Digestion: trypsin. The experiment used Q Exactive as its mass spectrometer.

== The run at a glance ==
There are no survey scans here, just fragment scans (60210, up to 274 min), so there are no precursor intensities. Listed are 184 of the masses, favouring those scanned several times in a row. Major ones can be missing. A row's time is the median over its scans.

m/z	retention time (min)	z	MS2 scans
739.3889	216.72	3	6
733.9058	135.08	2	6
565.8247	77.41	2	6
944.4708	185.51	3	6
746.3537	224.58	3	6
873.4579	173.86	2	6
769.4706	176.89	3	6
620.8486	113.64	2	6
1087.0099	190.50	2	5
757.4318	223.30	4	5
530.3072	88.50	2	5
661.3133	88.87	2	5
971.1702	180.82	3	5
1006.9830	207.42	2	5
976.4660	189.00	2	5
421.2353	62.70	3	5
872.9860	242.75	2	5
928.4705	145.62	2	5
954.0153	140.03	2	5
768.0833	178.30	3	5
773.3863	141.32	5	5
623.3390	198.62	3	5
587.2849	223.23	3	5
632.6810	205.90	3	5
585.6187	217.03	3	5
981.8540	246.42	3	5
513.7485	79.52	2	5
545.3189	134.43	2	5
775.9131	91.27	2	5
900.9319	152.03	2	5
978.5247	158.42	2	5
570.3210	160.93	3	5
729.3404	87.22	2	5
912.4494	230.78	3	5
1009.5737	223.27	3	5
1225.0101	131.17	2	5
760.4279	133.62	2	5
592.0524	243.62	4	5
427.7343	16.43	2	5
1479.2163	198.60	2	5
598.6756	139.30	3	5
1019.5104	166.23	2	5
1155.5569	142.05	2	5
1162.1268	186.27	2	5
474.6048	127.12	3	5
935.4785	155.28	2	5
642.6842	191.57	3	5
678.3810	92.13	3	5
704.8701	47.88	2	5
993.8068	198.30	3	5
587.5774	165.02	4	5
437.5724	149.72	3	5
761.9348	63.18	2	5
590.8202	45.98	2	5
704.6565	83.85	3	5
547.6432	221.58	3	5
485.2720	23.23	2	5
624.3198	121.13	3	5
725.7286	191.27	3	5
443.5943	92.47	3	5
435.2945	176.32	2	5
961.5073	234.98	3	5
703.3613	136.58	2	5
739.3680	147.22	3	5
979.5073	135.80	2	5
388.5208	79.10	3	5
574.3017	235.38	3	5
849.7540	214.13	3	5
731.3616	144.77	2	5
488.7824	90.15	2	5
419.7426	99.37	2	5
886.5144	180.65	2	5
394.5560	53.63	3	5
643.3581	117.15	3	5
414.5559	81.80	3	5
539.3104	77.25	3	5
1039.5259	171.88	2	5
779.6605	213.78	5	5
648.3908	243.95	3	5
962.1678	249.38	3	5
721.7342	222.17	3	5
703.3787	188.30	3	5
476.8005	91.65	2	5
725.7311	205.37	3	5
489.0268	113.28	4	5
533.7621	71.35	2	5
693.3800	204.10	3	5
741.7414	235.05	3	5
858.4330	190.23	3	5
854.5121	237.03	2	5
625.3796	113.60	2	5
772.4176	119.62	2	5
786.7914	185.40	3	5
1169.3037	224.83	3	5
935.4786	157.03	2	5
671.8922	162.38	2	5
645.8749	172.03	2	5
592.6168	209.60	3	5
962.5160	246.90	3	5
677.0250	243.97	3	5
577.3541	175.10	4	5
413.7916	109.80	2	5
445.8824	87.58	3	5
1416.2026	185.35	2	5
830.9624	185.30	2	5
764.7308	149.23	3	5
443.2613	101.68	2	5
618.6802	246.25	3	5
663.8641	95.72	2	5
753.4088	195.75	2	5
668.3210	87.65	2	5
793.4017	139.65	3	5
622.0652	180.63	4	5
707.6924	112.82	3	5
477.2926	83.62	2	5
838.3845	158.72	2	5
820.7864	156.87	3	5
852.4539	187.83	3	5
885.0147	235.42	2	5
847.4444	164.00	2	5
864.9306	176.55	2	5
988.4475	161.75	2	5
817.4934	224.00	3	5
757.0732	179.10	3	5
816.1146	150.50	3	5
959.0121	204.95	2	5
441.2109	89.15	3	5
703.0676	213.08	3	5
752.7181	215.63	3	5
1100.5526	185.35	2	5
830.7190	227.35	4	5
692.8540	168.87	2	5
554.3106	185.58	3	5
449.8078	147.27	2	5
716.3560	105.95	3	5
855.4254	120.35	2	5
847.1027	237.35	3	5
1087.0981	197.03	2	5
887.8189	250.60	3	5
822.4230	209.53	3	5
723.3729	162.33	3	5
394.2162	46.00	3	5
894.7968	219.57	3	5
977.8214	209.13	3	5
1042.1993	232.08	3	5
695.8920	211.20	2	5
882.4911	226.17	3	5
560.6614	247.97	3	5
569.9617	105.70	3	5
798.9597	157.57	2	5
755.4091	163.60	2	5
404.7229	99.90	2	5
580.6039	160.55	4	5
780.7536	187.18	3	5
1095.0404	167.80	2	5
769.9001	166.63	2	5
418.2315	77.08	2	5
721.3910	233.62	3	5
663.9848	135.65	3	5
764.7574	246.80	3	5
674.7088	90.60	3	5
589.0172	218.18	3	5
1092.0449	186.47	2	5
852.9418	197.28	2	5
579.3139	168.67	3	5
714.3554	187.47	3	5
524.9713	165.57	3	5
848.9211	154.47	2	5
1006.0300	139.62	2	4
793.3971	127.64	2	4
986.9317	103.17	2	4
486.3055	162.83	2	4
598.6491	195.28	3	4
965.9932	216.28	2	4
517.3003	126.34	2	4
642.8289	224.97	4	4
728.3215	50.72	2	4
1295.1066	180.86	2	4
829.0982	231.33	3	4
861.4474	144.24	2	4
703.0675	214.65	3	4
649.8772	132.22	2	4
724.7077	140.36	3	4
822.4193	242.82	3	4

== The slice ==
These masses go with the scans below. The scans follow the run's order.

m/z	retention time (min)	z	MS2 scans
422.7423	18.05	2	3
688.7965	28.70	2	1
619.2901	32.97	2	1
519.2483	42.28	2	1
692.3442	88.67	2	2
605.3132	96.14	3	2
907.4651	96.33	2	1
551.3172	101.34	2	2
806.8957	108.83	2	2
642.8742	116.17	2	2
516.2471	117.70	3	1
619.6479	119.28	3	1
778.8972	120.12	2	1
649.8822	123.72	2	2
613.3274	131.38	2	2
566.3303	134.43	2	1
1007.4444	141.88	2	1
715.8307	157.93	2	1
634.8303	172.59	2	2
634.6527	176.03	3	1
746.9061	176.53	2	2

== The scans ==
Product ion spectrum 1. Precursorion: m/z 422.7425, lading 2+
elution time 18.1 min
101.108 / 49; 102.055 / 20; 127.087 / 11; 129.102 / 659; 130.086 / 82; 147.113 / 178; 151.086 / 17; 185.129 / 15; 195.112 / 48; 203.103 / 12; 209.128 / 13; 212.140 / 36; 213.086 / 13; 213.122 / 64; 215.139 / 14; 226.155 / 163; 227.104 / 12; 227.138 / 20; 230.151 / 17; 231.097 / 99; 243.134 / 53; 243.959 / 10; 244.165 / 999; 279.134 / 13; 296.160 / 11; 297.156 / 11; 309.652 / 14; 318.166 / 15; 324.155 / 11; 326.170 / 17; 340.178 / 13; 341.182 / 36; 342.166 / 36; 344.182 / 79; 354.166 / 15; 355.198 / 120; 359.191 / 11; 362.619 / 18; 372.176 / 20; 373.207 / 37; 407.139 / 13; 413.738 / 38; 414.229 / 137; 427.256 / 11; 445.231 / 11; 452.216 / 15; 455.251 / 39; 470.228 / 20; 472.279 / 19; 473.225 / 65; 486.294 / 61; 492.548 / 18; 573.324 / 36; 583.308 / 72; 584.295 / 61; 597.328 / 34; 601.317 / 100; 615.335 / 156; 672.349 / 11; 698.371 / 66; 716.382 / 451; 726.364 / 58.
Fragment annotation:
y1 +K: 147.11
y2 +P: 244.17
y3 +E: 373.21
y4 +L: 486.29
y5 +E: 615.34
y6 +T: 716.38
b2 +KT: 230.15
b3 +E: 359.19
b4 +L: 472.28
b5 +E: 601.32
b6 +P: 698.37
y1-H2O: 129.10
y1-NH3: 130.09
y2-H2O: 226.16
y2-NH3: 227.14
y3-H2O: 355.20
y5-H2O: 597.33
b2-H2O: 212.14
b2-NH3: 213.12
b3-H2O: 341.18
b3-NH3: 342.17
b4-NH3: 455.25
b5-H2O: 583.31
b5-NH3: 584.30
a1: 101.11
a5: 573.32
precursor-H2O++: 413.74
precursor-NH3++: 414.23
internal-TE-CO: 203.10
internal-TE-H2O: 213.09
internal-EL-CO: 215.14
internal-EP: 227.10
internal-TE: 231.10
internal-EL: 243.13
internal-TEL-H2O: 326.17
internal-TEL: 344.18
internal-ELE-H2O: 354.17
internal-ELE: 372.18
internal-TELE: 473.23
imm. E: 102.06
Call: KTELEPK - confident, 99%

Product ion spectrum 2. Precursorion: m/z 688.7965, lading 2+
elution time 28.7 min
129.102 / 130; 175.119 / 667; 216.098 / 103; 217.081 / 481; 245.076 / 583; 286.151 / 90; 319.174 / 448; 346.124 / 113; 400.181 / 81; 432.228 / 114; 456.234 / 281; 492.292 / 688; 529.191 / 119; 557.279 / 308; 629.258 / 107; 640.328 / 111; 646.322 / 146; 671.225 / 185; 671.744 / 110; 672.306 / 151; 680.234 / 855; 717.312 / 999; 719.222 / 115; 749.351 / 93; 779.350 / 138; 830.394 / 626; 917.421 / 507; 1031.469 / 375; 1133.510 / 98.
Fragment annotation:
y1 +R: 175.12
y3 +GS: 319.17
y4 +H: 456.23
y5 +T: 557.28
y6 +C[Carbamidomethyl]: 717.31
y7 +I: 830.39
y8 +S: 917.42
y9 +N: 1031.47
b2 +DE: 245.08
b3 +T: 346.12
b5-H2O: 529.19
a2: 217.08
internal-TN: 216.10
Call: DETNSIC[Carbamidomethyl]THGSR - confident, 99%

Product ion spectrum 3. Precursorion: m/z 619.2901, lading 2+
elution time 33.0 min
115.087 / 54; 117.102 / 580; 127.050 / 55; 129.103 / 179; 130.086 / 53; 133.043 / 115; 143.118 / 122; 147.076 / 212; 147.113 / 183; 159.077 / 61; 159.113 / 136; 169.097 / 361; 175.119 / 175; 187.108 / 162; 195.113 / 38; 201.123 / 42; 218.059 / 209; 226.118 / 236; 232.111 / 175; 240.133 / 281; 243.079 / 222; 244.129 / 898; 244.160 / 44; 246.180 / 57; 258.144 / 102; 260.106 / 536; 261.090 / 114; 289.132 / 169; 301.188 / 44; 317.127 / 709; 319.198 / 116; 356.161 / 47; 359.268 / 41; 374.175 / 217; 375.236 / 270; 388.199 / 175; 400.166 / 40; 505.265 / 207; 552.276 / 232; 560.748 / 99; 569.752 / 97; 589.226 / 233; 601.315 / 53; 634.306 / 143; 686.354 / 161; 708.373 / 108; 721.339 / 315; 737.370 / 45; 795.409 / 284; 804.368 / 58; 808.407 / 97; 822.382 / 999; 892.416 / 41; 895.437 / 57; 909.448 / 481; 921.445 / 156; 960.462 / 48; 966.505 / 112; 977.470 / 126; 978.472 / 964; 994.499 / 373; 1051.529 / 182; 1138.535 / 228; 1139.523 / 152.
Fragment annotation:
y1 +K: 147.11
y3 +TA: 319.20
y5 +GE: 505.27
y6 +E: 634.31
y7 +S: 721.34
y8 +T: 822.38
y9 +V: 921.45
y10 +G: 978.47
y11++ +C[Carbamidomethyl]: 569.75
b2 +VC[Carbamidomethyl]: 260.11
b3 +G: 317.13
y1-H2O: 129.10
y1-NH3: 130.09
y2-NH3: 201.12
y3-H2O: 301.19
y8-H2O: 804.37
y10-H2O: 960.46
y11-H2O++: 560.75
a2: 232.11
a3: 289.13
imm. C(cam): 133.04
Call: VC[Carbamidomethyl]GVTSEGETAK - confident, 99%
Another precursor seems to contribute: VSAANSRPPNPQ, charge 2, m/z 619.32; its peaks: y1 147.08, b2 187.11, y2 244.13, b3 258.14, y5 552.28, b7 686.35, y6 708.37, y7 795.41, y8 909.45, y10 1051.53

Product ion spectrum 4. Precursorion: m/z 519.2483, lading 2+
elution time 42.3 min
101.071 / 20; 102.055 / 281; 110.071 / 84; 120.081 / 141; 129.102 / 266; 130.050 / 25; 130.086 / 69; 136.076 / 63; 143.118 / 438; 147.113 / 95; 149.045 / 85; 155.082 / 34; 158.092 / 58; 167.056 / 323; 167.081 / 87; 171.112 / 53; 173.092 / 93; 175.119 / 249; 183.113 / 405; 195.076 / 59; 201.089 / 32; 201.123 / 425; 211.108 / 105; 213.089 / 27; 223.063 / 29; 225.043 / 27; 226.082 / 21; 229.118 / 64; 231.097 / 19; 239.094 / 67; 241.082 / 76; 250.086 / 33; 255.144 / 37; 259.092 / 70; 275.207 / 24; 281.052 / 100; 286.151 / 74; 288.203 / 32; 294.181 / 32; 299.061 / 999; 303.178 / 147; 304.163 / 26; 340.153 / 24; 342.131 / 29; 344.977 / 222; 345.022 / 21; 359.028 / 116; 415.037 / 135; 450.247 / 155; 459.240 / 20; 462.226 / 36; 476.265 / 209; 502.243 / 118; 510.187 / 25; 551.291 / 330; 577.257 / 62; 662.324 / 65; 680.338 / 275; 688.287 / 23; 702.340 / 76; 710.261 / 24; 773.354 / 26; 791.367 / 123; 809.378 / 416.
Fragment annotation:
y1 +R: 175.12
y2 +Q: 303.18
y3 +F: 450.25
y4 +T: 551.29
y5 +E: 680.34
y6 +E: 809.38
b2 +EV: 229.12
y1-NH3: 158.09
y2-NH3: 286.15
y5-H2O: 662.32
y6-H2O: 791.37
b2-H2O: 211.11
b3-H2O: 340.15
a1: 102.06
a2: 201.12
imm. Q: 101.07
imm. F: 120.08
Call: EVEETFQR - confident, 99%

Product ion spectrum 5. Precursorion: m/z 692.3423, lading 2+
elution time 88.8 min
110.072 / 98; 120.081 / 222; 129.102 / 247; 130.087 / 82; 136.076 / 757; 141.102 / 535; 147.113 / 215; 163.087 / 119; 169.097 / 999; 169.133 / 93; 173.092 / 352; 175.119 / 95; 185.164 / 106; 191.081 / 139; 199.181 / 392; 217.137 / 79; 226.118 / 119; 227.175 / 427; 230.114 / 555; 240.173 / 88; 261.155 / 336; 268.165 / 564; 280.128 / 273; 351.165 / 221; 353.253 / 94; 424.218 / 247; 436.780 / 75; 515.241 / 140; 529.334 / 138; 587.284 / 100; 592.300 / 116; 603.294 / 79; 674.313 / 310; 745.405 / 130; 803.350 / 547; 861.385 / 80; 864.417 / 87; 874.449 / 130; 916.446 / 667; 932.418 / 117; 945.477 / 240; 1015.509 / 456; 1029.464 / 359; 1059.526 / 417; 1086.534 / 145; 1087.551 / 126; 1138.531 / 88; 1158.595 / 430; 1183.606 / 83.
Fragment annotation:
y1 +K: 147.11
y2 +N: 261.16
y3 +Y: 424.22
y4 +Y: 587.28
y5 +S: 674.31
y6 +E: 803.35
y7 +I: 916.45
y8 +V: 1015.51
y9 +A: 1086.53
y10 +P: 1183.61
y10++: 592.30
y1-H2O: 129.10
y1-NH3: 130.09
b3-H2O: 280.13
b4-H2O: 351.17
a2: 173.09
internal-PAV: 268.17
imm. Y: 136.08
Call: EAPAVIESYYNK - confident, 99%

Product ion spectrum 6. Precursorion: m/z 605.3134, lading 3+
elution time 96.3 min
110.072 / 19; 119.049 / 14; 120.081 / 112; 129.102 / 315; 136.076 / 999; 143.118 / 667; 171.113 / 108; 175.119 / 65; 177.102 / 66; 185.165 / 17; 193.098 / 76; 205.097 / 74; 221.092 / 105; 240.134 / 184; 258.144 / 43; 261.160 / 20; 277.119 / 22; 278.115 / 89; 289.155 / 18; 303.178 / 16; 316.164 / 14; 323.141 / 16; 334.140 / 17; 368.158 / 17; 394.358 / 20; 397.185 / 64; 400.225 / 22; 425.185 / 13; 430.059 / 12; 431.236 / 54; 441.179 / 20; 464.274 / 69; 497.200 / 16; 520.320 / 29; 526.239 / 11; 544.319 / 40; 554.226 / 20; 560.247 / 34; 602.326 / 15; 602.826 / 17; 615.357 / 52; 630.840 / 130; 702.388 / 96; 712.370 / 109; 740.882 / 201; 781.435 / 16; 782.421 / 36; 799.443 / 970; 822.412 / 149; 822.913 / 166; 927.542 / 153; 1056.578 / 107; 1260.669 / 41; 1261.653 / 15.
Fragment annotation:
y1 +R: 175.12
y2 +Q: 303.18
y3 +Q: 431.24
y4 +I: 544.32
y5 +A: 615.36
y6 +S: 702.39
y7 +P: 799.44
y7++: 400.23
y8 +K: 927.54
y8++: 464.27
y9 +E: 1056.58
y10++ +F: 602.33
y11 +G: 1260.67
y11++: 630.84
y12++ +Y: 712.37
y13++ +G: 740.88
y14++ +Y: 822.41
b2 +GI: 171.11
y7-H2O: 781.44
y7-NH3: 782.42
b3-H2O: 316.16
a2: 143.12
internal-GF-CO: 177.10
internal-YG-CO: 193.10
internal-GF: 205.10
internal-YG: 221.09
internal-EK-H2O: 240.13
internal-EK: 258.14
internal-FE: 277.12
internal-GYG: 278.12
internal-GFE: 334.14
internal-YGF: 368.16
internal-GYGF: 425.19
internal-YGYG: 441.18
internal-YGFE: 497.20
imm. F: 120.08
imm. Y: 136.08
y10++ isotope: 602.83
y14++ isotope: 822.91
Call: GIYGYGFEKPSAIQQR - confident, 99%

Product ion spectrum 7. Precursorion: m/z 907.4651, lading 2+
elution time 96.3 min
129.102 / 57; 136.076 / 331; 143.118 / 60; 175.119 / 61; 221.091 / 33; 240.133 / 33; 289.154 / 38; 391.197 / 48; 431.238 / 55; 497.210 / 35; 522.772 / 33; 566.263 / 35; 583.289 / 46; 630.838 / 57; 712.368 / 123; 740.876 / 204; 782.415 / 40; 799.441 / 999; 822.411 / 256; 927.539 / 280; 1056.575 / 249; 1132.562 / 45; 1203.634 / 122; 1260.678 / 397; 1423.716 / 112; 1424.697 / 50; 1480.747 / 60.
Same neutral mass as scan 6, in a different charge state and at about the same time. Shared peaks include scan 6's y7, y8, y9, y11, y11++, y12++, y13++ and y14++.
Fragment annotation:
y1 +R: 175.12
y3 +QQ: 431.24
y7: 799.44
y8 +K: 927.54
y9 +E: 1056.58
y10 +F: 1203.63
y11 +G: 1260.68
y11++: 630.84
y12 +Y: 1423.72
y12++: 712.37
y13 +G: 1480.75
y13++: 740.88
y14++ +Y: 822.41
b4: 391.20
y7-NH3: 782.42
a2: 143.12
internal-YG: 221.09
imm. Y: 136.08
Call: GIYGYGFEKPSAIQQR - confident, 99%

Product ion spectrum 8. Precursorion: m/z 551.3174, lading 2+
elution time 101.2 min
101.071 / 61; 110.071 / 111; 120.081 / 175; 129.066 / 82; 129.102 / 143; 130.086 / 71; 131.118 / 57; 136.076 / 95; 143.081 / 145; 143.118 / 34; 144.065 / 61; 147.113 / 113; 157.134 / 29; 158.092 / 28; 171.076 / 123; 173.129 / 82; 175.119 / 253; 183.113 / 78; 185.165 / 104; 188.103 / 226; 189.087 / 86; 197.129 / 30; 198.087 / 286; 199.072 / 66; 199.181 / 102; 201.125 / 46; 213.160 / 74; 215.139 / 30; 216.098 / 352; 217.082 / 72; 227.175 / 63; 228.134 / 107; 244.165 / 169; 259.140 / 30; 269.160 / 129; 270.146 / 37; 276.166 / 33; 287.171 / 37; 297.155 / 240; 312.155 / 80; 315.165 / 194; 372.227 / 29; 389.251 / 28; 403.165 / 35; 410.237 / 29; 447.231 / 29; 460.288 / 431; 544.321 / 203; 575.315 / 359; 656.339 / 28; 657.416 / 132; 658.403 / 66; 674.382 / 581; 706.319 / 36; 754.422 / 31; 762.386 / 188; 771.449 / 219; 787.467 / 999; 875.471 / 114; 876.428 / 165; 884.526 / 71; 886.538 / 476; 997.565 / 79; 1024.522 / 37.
Fragment annotation:
y1 +R: 175.12
y2 +T: 276.17
y3 +L: 389.25
y4 +A: 460.29
y5 +D: 575.32
y6 +V: 674.38
y7 +L: 787.47
y8 +V: 886.54
b2 +NT: 216.10
b3 +V: 315.17
y1-NH3: 158.09
y2-NH3: 259.14
y3-NH3: 372.23
b2-H2O: 198.09
b2-NH3: 199.07
b3-H2O: 297.16
b4-H2O: 410.24
a2: 188.10
a3: 287.17
internal-TV-CO: 173.13
internal-TV-H2O: 183.11
internal-VL-CO: 185.17
internal-LT-H2O: 197.13
internal-TV: 201.13
internal-VL: 213.16
internal-LT: 215.14
Call: NTVLVDALTR - confident, 99%

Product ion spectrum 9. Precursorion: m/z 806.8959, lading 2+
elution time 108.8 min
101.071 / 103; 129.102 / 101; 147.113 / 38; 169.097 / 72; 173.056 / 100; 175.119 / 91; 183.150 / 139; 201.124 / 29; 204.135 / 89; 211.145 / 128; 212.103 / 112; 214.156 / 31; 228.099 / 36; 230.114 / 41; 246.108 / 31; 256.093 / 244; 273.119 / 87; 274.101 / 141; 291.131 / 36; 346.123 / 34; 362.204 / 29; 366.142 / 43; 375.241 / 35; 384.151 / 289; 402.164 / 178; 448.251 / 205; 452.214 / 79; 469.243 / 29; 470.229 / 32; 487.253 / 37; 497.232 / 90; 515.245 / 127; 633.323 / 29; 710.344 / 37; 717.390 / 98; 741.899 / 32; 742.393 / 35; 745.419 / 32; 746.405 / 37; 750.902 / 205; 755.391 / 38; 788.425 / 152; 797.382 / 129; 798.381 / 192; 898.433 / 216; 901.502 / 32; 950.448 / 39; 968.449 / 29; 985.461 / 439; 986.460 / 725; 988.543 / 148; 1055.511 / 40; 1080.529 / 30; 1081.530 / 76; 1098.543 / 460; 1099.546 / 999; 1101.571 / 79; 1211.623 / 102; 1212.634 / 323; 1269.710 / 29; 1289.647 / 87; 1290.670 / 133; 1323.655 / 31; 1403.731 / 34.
Fragment annotation: -
Call: no peptide assigned

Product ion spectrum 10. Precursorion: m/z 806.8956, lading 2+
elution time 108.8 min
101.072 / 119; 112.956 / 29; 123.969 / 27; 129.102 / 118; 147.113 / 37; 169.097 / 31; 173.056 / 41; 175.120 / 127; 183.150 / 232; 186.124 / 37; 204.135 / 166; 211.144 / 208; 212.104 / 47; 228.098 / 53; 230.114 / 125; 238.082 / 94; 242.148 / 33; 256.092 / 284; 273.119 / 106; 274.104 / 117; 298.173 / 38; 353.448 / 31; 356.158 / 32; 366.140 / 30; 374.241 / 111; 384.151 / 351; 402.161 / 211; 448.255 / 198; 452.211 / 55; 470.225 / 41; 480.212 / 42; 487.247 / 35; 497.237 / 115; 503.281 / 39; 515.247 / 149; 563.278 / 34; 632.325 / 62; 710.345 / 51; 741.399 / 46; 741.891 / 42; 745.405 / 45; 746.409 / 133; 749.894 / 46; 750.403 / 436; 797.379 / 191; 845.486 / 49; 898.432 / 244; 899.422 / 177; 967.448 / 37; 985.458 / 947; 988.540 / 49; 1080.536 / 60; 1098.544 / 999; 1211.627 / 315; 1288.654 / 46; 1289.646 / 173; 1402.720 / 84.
Fragment annotation: -
Call: unassigned

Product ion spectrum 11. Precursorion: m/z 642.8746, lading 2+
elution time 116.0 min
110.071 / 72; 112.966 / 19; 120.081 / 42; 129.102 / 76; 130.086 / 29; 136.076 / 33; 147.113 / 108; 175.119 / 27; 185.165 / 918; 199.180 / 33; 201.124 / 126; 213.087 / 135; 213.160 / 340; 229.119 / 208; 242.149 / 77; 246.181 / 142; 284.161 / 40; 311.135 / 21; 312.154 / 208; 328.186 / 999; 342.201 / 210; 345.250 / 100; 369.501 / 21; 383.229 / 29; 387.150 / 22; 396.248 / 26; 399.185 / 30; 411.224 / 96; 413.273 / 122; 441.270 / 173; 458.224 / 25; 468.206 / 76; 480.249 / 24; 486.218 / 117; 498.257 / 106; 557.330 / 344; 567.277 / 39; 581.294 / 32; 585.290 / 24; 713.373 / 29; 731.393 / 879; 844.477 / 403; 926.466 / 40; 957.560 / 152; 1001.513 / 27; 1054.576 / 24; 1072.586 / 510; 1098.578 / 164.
Fragment annotation:
y1 +K: 147.11
y2 +V: 246.18
y3 +V: 345.25
y5 +PD: 557.33
y7 +SS: 731.39
y8 +I: 844.48
y9 +L: 957.56
y10 +D: 1072.59
b2 +VI: 213.16
b3 +D: 328.19
b4 +L: 441.27
y1-H2O: 129.10
y1-NH3: 130.09
y10-H2O: 1054.58
a2: 185.17
a4: 413.27
internal-IS: 201.12
internal-PD: 213.09
internal-ID: 229.12
internal-PDV: 312.15
internal-IDL: 342.20
internal-SSPD: 387.15
internal-SPDV: 399.19
internal-PDVV: 411.22
Call: VIDLISSPDVVK - confident, 99%

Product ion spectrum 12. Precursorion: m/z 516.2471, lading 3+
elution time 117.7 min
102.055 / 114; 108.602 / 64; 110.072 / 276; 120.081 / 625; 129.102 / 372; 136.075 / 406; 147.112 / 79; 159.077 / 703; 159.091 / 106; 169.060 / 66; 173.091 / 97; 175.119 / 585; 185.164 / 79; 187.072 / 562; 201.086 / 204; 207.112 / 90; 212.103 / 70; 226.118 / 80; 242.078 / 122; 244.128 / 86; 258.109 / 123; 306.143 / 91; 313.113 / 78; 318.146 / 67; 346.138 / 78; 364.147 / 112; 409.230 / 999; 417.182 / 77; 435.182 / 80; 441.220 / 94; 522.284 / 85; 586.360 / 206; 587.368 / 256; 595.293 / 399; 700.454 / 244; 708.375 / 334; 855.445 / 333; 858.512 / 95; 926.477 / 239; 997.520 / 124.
Fragment annotation:
y1 +R: 175.12
y3 +PH: 409.23
y5 +AD: 595.29
y6 +L: 708.38
y7 +F: 855.45
y8 +A: 926.48
y9 +A: 997.52
b2 +DA: 187.07
b3 +A: 258.11
b2-H2O: 169.06
a2: 159.08
internal-AE-CO: 173.09
internal-AE: 201.09
internal-YAA: 306.14
internal-AEY-H2O: 346.14
internal-AEY: 364.15
imm. E: 102.06
imm. H: 110.07
imm. F: 120.08
imm. Y: 136.08
Call: DAAEYAAFLADPHR - confident, 99%

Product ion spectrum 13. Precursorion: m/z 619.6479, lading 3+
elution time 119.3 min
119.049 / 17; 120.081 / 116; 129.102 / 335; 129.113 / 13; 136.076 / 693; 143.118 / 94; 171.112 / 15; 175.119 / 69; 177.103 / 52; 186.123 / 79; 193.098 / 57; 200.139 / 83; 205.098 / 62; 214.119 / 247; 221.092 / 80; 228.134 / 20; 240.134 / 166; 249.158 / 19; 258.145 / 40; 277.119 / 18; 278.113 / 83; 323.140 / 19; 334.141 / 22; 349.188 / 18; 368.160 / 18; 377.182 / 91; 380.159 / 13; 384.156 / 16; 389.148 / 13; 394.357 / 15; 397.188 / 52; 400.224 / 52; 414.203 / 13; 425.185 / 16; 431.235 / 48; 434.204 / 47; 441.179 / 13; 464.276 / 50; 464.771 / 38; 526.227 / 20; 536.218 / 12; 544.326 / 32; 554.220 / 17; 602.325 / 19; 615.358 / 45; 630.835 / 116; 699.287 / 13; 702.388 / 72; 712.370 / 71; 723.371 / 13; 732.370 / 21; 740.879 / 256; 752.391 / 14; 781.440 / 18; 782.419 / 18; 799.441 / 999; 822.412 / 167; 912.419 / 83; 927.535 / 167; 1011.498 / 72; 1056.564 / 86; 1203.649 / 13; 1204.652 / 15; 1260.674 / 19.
Against scan 6, this peptide measures about 43.00 Da heavier. Shared peaks include scan 6's y8, y8++, y10++, y11, y11++, y12++, y13++ and y14++. Moved by the same mass: scan 6's b2 to 214.12.
Fragment annotation:
y1 +R: 175.12
y3 +QQ: 431.24
y4 +I: 544.33
y5 +A: 615.36
y6 +S: 702.39
y7 +P: 799.44
y7++: 400.22
y8 +K: 927.54
y8++: 464.28
y10 +FE: 1203.65
y10++: 602.33
y11 +G: 1260.67
y11++: 630.84
y12++ +Y: 712.37
y13++ +G: 740.88
y14++ +Y: 822.41
b2 +[Carbamyl]-GI: 214.12
b3 +Y: 377.18
b4 +G: 434.20
y7-H2O: 781.44
y7-NH3: 782.42
y13-NH3++: 732.37
a2: 186.12
a3: 349.19
internal-GF-CO: 177.10
internal-YG-CO: 193.10
internal-GF: 205.10
internal-YG: 221.09
internal-EK-H2O: 240.13
internal-EK: 258.15
internal-FE: 277.12
internal-GYG: 278.11
internal-GFE: 334.14
internal-YGF: 368.16
internal-YGY: 384.16
internal-YGYG: 441.18
imm. F: 120.08
imm. R: 129.11
imm. Y: 136.08
y10 isotope: 1204.65
Call: [Carbamyl]-GIYGYGFEKPSAIQQR - probable, 85%

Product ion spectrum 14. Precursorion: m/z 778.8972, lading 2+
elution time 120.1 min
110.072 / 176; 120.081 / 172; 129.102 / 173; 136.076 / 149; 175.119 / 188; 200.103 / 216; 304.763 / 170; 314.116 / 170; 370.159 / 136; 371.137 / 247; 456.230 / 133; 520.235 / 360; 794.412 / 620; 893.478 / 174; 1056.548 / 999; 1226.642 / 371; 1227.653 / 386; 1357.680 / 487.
Fragment annotation:
y1 +R: 175.12
y6: 794.41
y7 +V: 893.48
y8 +Y: 1056.55
y10 +GI: 1226.64
y11 +M: 1357.68
b2 +QA: 200.10
b3-NH3: 314.12
b4-H2O: 370.16
b4-NH3: 371.14
imm. Y: 136.08
y10 isotope: 1227.65
Call: QAMGIYVTNYQLR - confident, 99%

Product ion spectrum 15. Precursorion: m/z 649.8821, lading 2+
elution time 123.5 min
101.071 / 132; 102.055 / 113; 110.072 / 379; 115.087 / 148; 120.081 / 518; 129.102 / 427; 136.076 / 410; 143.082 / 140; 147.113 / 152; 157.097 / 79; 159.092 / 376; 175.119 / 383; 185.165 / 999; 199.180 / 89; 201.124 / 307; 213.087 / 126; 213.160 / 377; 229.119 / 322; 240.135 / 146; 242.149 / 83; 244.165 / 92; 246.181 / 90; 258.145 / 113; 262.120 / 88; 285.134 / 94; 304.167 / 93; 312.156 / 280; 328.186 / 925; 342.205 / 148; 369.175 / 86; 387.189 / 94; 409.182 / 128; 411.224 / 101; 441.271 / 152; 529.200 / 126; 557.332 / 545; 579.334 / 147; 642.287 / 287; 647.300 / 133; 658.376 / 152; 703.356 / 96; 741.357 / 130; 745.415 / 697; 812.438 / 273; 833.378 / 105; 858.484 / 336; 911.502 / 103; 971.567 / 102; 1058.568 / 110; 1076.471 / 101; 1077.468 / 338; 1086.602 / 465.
Fragment annotation: -
Call: not identified

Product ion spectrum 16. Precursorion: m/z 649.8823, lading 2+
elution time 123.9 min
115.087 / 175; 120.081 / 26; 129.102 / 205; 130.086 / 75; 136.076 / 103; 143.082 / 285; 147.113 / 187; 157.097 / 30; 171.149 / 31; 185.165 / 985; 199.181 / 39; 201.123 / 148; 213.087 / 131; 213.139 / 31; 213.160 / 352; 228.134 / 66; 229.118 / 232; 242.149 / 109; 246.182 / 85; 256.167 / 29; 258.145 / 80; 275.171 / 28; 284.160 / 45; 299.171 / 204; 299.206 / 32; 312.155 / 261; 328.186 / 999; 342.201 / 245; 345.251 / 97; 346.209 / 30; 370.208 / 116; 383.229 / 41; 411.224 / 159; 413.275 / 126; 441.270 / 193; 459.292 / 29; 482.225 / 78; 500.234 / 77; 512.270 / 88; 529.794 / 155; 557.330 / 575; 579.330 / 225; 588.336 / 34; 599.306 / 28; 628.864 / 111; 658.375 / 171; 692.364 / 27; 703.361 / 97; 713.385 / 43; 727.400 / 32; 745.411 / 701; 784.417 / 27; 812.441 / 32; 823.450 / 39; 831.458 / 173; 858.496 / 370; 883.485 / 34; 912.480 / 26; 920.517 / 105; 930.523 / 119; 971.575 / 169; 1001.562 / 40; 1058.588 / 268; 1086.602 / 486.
Fragment annotation: -
Call: not identified

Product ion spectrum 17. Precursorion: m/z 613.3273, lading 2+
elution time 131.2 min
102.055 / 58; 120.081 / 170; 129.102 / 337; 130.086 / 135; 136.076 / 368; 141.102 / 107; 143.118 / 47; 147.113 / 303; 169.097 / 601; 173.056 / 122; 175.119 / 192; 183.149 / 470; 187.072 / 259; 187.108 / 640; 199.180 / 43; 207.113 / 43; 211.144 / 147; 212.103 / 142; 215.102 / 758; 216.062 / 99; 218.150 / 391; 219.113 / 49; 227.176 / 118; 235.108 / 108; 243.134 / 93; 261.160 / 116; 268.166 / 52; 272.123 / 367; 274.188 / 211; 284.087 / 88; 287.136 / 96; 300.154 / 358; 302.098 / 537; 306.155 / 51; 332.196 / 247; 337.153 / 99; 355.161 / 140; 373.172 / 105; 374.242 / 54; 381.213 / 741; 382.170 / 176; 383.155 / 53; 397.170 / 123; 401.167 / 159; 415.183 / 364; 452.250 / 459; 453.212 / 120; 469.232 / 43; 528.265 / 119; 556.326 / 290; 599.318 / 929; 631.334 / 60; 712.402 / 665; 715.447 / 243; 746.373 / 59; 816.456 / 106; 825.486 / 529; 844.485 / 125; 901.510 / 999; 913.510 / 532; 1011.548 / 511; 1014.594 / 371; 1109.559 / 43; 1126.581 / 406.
Fragment annotation:
y1 +K: 147.11
y2 +A: 218.15
y3 +Y: 381.21
y4 +A: 452.25
y5 +F: 599.32
y6 +I: 712.40
y7 +L: 825.49
y9 +GE: 1011.55
y10 +D: 1126.58
b2 +VD: 215.10
b3 +G: 272.12
b4 +E: 401.17
y1-H2O: 129.10
y1-NH3: 130.09
y10-NH3: 1109.56
b4-H2O: 383.16
a2: 187.11
a4: 373.17
internal-DG: 173.06
internal-GE: 187.07
internal-LI-CO: 199.18
internal-AY-CO: 207.11
internal-FA: 219.11
internal-LI: 227.18
internal-AY: 235.11
internal-EL: 243.13
internal-IF: 261.16
internal-DGE-H2O: 284.09
internal-GEL: 300.15
internal-DGE: 302.10
internal-IFA: 332.20
internal-LIF: 374.24
internal-DGEL: 415.18
internal-FAYA: 453.21
imm. E: 102.06
imm. F: 120.08
imm. Y: 136.08
Call: VDGELIFAYAK - confident, 99%

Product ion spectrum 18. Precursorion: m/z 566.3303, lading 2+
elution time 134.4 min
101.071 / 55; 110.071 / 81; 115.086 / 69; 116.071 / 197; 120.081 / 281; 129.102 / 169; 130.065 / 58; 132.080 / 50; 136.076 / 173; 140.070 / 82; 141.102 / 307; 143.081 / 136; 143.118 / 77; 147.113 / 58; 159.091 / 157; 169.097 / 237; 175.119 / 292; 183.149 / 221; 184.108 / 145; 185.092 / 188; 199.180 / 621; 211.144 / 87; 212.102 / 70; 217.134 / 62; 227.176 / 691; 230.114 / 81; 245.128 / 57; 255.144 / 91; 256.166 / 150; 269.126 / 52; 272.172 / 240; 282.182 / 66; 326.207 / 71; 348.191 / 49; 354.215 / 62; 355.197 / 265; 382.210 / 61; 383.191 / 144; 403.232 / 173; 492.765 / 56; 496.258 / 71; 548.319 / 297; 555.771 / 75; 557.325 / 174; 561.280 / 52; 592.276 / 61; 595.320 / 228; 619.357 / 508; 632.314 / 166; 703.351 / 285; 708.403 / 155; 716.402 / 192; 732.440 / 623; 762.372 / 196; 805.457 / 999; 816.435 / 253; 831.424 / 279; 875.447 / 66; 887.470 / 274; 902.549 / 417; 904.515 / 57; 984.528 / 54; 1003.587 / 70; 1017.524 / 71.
Fragment annotation:
y1 +R: 175.12
y2 +P: 272.17
y4 +YI: 548.32
y5 +A: 619.36
y6 +L: 732.44
y8 +GI: 902.55
y9 +T: 1003.59
b2 +QT: 230.11
y2-NH3: 255.14
b2-H2O: 212.10
b3-H2O: 269.13
b4-H2O: 382.21
b4-NH3: 383.19
a1: 101.07
precursor-H2O++: 557.33
internal-LAY: 348.19
imm. Y: 136.08
Call: QTGILAYIPR - confident, 99%

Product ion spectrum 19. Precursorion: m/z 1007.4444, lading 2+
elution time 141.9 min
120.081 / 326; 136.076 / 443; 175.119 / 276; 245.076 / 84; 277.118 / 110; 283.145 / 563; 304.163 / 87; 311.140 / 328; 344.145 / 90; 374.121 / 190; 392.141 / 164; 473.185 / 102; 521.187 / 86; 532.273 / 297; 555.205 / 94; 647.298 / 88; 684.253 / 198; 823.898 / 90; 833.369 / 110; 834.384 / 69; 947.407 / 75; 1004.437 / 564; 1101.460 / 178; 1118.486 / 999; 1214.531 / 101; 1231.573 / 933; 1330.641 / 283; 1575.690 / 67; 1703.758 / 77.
Fragment annotation:
y1 +R: 175.12
y2 +E: 304.16
y4 +EV: 532.27
y5 +D: 647.30
y6 +W: 833.37
y8 +GN: 1004.44
y9 +N: 1118.49
y10 +I: 1231.57
y11 +V: 1330.64
y14 +EDE: 1703.76
b2 +YF: 311.14
b4 +ED: 555.21
b5 +E: 684.25
y9-NH3: 1101.46
y10-NH3: 1214.53
a2: 283.15
internal-ED: 245.08
internal-FE: 277.12
internal-DEV: 344.15
internal-EDE: 374.12
internal-EDEV: 473.19
internal-FEDE: 521.19
imm. F: 120.08
imm. Y: 136.08
Call: YFEDEVINGNWDEVER - confident, 99%

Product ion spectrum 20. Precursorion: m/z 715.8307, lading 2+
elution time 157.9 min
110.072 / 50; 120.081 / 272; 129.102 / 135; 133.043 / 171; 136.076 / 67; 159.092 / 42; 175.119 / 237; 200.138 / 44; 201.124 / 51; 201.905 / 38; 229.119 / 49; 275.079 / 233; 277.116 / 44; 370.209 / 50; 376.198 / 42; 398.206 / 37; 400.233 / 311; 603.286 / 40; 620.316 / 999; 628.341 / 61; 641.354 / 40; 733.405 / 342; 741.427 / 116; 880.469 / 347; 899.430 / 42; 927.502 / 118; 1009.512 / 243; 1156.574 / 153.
Fragment annotation:
y1 +R: 175.12
y4 +GSG: 376.20
y6 +PF: 620.32
y7 +L: 733.41
y8 +F: 880.47
y9 +E: 1009.51
y10 +F: 1156.57
b3 +GGC[Carbamidomethyl]: 275.08
y6-NH3: 603.29
imm. F: 120.08
imm. C(cam): 133.04
Call: GGC[Carbamidomethyl]FEFLPFGSGR - confident, 99%

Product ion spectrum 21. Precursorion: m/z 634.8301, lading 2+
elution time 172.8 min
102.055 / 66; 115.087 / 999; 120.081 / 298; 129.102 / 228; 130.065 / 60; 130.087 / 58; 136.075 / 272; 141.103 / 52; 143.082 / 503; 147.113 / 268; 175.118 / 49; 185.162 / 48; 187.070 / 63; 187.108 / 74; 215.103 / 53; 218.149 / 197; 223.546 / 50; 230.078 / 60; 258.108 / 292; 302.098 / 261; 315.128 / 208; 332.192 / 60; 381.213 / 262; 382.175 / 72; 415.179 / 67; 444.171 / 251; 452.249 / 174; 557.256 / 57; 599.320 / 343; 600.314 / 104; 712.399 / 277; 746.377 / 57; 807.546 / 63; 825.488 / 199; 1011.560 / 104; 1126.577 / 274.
Relative to scan 17, the neutral mass is about 43.01 Da heavier. Shared peaks include scan 17's y1, y2, y3, y4, y5, y6, y7 and y10. Moved by the same mass: that scan's b2 to 258.11, b3 to 315.13, b4 to 444.17.
Fragment annotation:
y1 +K: 147.11
y2 +A: 218.15
y3 +Y: 381.21
y4 +A: 452.25
y5 +F: 599.32
y6 +I: 712.40
y7 +L: 825.49
y10 +DGE: 1126.58
b1 +[Carbamyl]-V: 143.08
b2 +D: 258.11
b3 +G: 315.13
b4 +E: 444.17
b5 +L: 557.26
y1-H2O: 129.10
y1-NH3: 130.09
a1: 115.09
internal-GE: 187.07
internal-DGE: 302.10
internal-FAY: 382.18
internal-DGEL: 415.18
imm. E: 102.06
imm. F: 120.08
imm. Y: 136.08
Call: [Carbamyl]-VDGELIFAYAK - probable, 90%

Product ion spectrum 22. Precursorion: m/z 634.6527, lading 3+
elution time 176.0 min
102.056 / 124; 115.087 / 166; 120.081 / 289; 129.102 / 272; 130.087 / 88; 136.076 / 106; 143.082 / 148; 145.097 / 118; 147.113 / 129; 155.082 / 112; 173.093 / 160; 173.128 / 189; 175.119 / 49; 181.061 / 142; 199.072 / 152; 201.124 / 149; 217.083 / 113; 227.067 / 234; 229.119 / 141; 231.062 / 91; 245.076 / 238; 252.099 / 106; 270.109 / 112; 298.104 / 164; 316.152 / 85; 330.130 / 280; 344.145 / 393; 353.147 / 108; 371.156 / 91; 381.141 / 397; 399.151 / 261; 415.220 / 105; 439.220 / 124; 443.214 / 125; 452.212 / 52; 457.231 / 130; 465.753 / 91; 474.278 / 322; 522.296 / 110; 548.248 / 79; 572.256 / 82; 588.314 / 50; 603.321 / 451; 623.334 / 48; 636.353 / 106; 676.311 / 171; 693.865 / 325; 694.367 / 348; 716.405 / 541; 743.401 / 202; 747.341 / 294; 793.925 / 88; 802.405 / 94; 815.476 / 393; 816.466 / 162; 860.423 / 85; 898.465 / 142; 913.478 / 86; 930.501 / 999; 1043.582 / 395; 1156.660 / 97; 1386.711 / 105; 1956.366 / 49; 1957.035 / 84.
Fragment annotation:
y1 +K: 147.11
y4 +GNR: 474.28
y5 +E: 603.32
y6 +I: 716.41
y7 +V: 815.48
y8 +D: 930.50
y8++: 465.75
y9 +I: 1043.58
y9++: 522.30
y10 +L: 1156.66
y11++ +D: 636.35
y12 +D: 1386.71
y12++: 693.87
y13++ +V: 743.40
y14++ +T: 793.93
b2 +ED: 245.08
y1-H2O: 129.10
y1-NH3: 130.09
y8-NH3: 913.48
b2-H2O: 227.07
b3-H2O: 298.10
b4-H2O: 399.15
a1: 102.06
a2: 217.08
internal-AT-CO: 145.10
internal-AT-H2O: 155.08
internal-AT: 173.09
internal-TV-CO: 173.13
internal-TV: 201.12
internal-DL: 229.12
internal-DD: 231.06
internal-TVD: 316.15
internal-VDD: 330.13
internal-DDL: 344.15
internal-VDDL: 443.21
internal-DDLI: 457.23
y12++ isotope: 694.37
Call: EDATVDDLIDVIEGNRK - confident, 99%

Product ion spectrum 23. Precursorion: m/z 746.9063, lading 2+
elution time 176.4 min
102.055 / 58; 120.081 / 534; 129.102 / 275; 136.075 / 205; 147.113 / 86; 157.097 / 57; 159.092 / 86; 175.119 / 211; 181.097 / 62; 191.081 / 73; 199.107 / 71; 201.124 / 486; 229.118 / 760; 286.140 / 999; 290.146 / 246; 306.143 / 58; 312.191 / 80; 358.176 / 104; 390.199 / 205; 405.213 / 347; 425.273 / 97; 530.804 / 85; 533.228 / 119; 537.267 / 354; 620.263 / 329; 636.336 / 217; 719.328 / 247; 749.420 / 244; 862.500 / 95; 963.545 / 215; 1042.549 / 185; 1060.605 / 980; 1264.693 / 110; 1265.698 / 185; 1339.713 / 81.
Fragment annotation:
y1 +K: 147.11
y4 +GAD: 390.20
y5 +F: 537.27
y6 +V: 636.34
y7 +L: 749.42
y8 +I: 862.50
y9 +T: 963.55
y10 +P: 1060.61
y10++: 530.80
y12 +GF: 1264.69
b2 +VE: 229.12
b3 +G: 286.14
y1-H2O: 129.10
a2: 201.12
internal-PT-H2O: 181.10
internal-PT: 199.11
internal-PTI: 312.19
internal-PTIL: 425.27
imm. E: 102.06
imm. F: 120.08
Call: VEGFPTILVFGADK - confident, 99%

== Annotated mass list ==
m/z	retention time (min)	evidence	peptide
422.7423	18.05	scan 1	KTELEPK
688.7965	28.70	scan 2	DETNSIC[Carbamidomethyl]THGSR
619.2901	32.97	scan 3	VC[Carbamidomethyl]GVTSEGETAK
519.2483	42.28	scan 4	EVEETFQR
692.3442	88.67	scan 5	EAPAVIESYYNK
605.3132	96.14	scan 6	GIYGYGFEKPSAIQQR
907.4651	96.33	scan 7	GIYGYGFEKPSAIQQR
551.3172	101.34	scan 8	NTVLVDALTR
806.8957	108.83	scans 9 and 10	unknown
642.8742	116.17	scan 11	VIDLISSPDVVK
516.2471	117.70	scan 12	DAAEYAAFLADPHR
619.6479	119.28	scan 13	[Carbamyl]-GIYGYGFEKPSAIQQR
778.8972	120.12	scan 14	QAMGIYVTNYQLR
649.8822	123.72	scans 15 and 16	unknown
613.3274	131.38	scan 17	VDGELIFAYAK
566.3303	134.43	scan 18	QTGILAYIPR
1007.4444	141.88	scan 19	YFEDEVINGNWDEVER
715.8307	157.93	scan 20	GGC[Carbamidomethyl]FEFLPFGSGR
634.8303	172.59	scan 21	[Carbamyl]-VDGELIFAYAK
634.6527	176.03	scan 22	EDATVDDLIDVIEGNRK
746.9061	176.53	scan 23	VEGFPTILVFGADK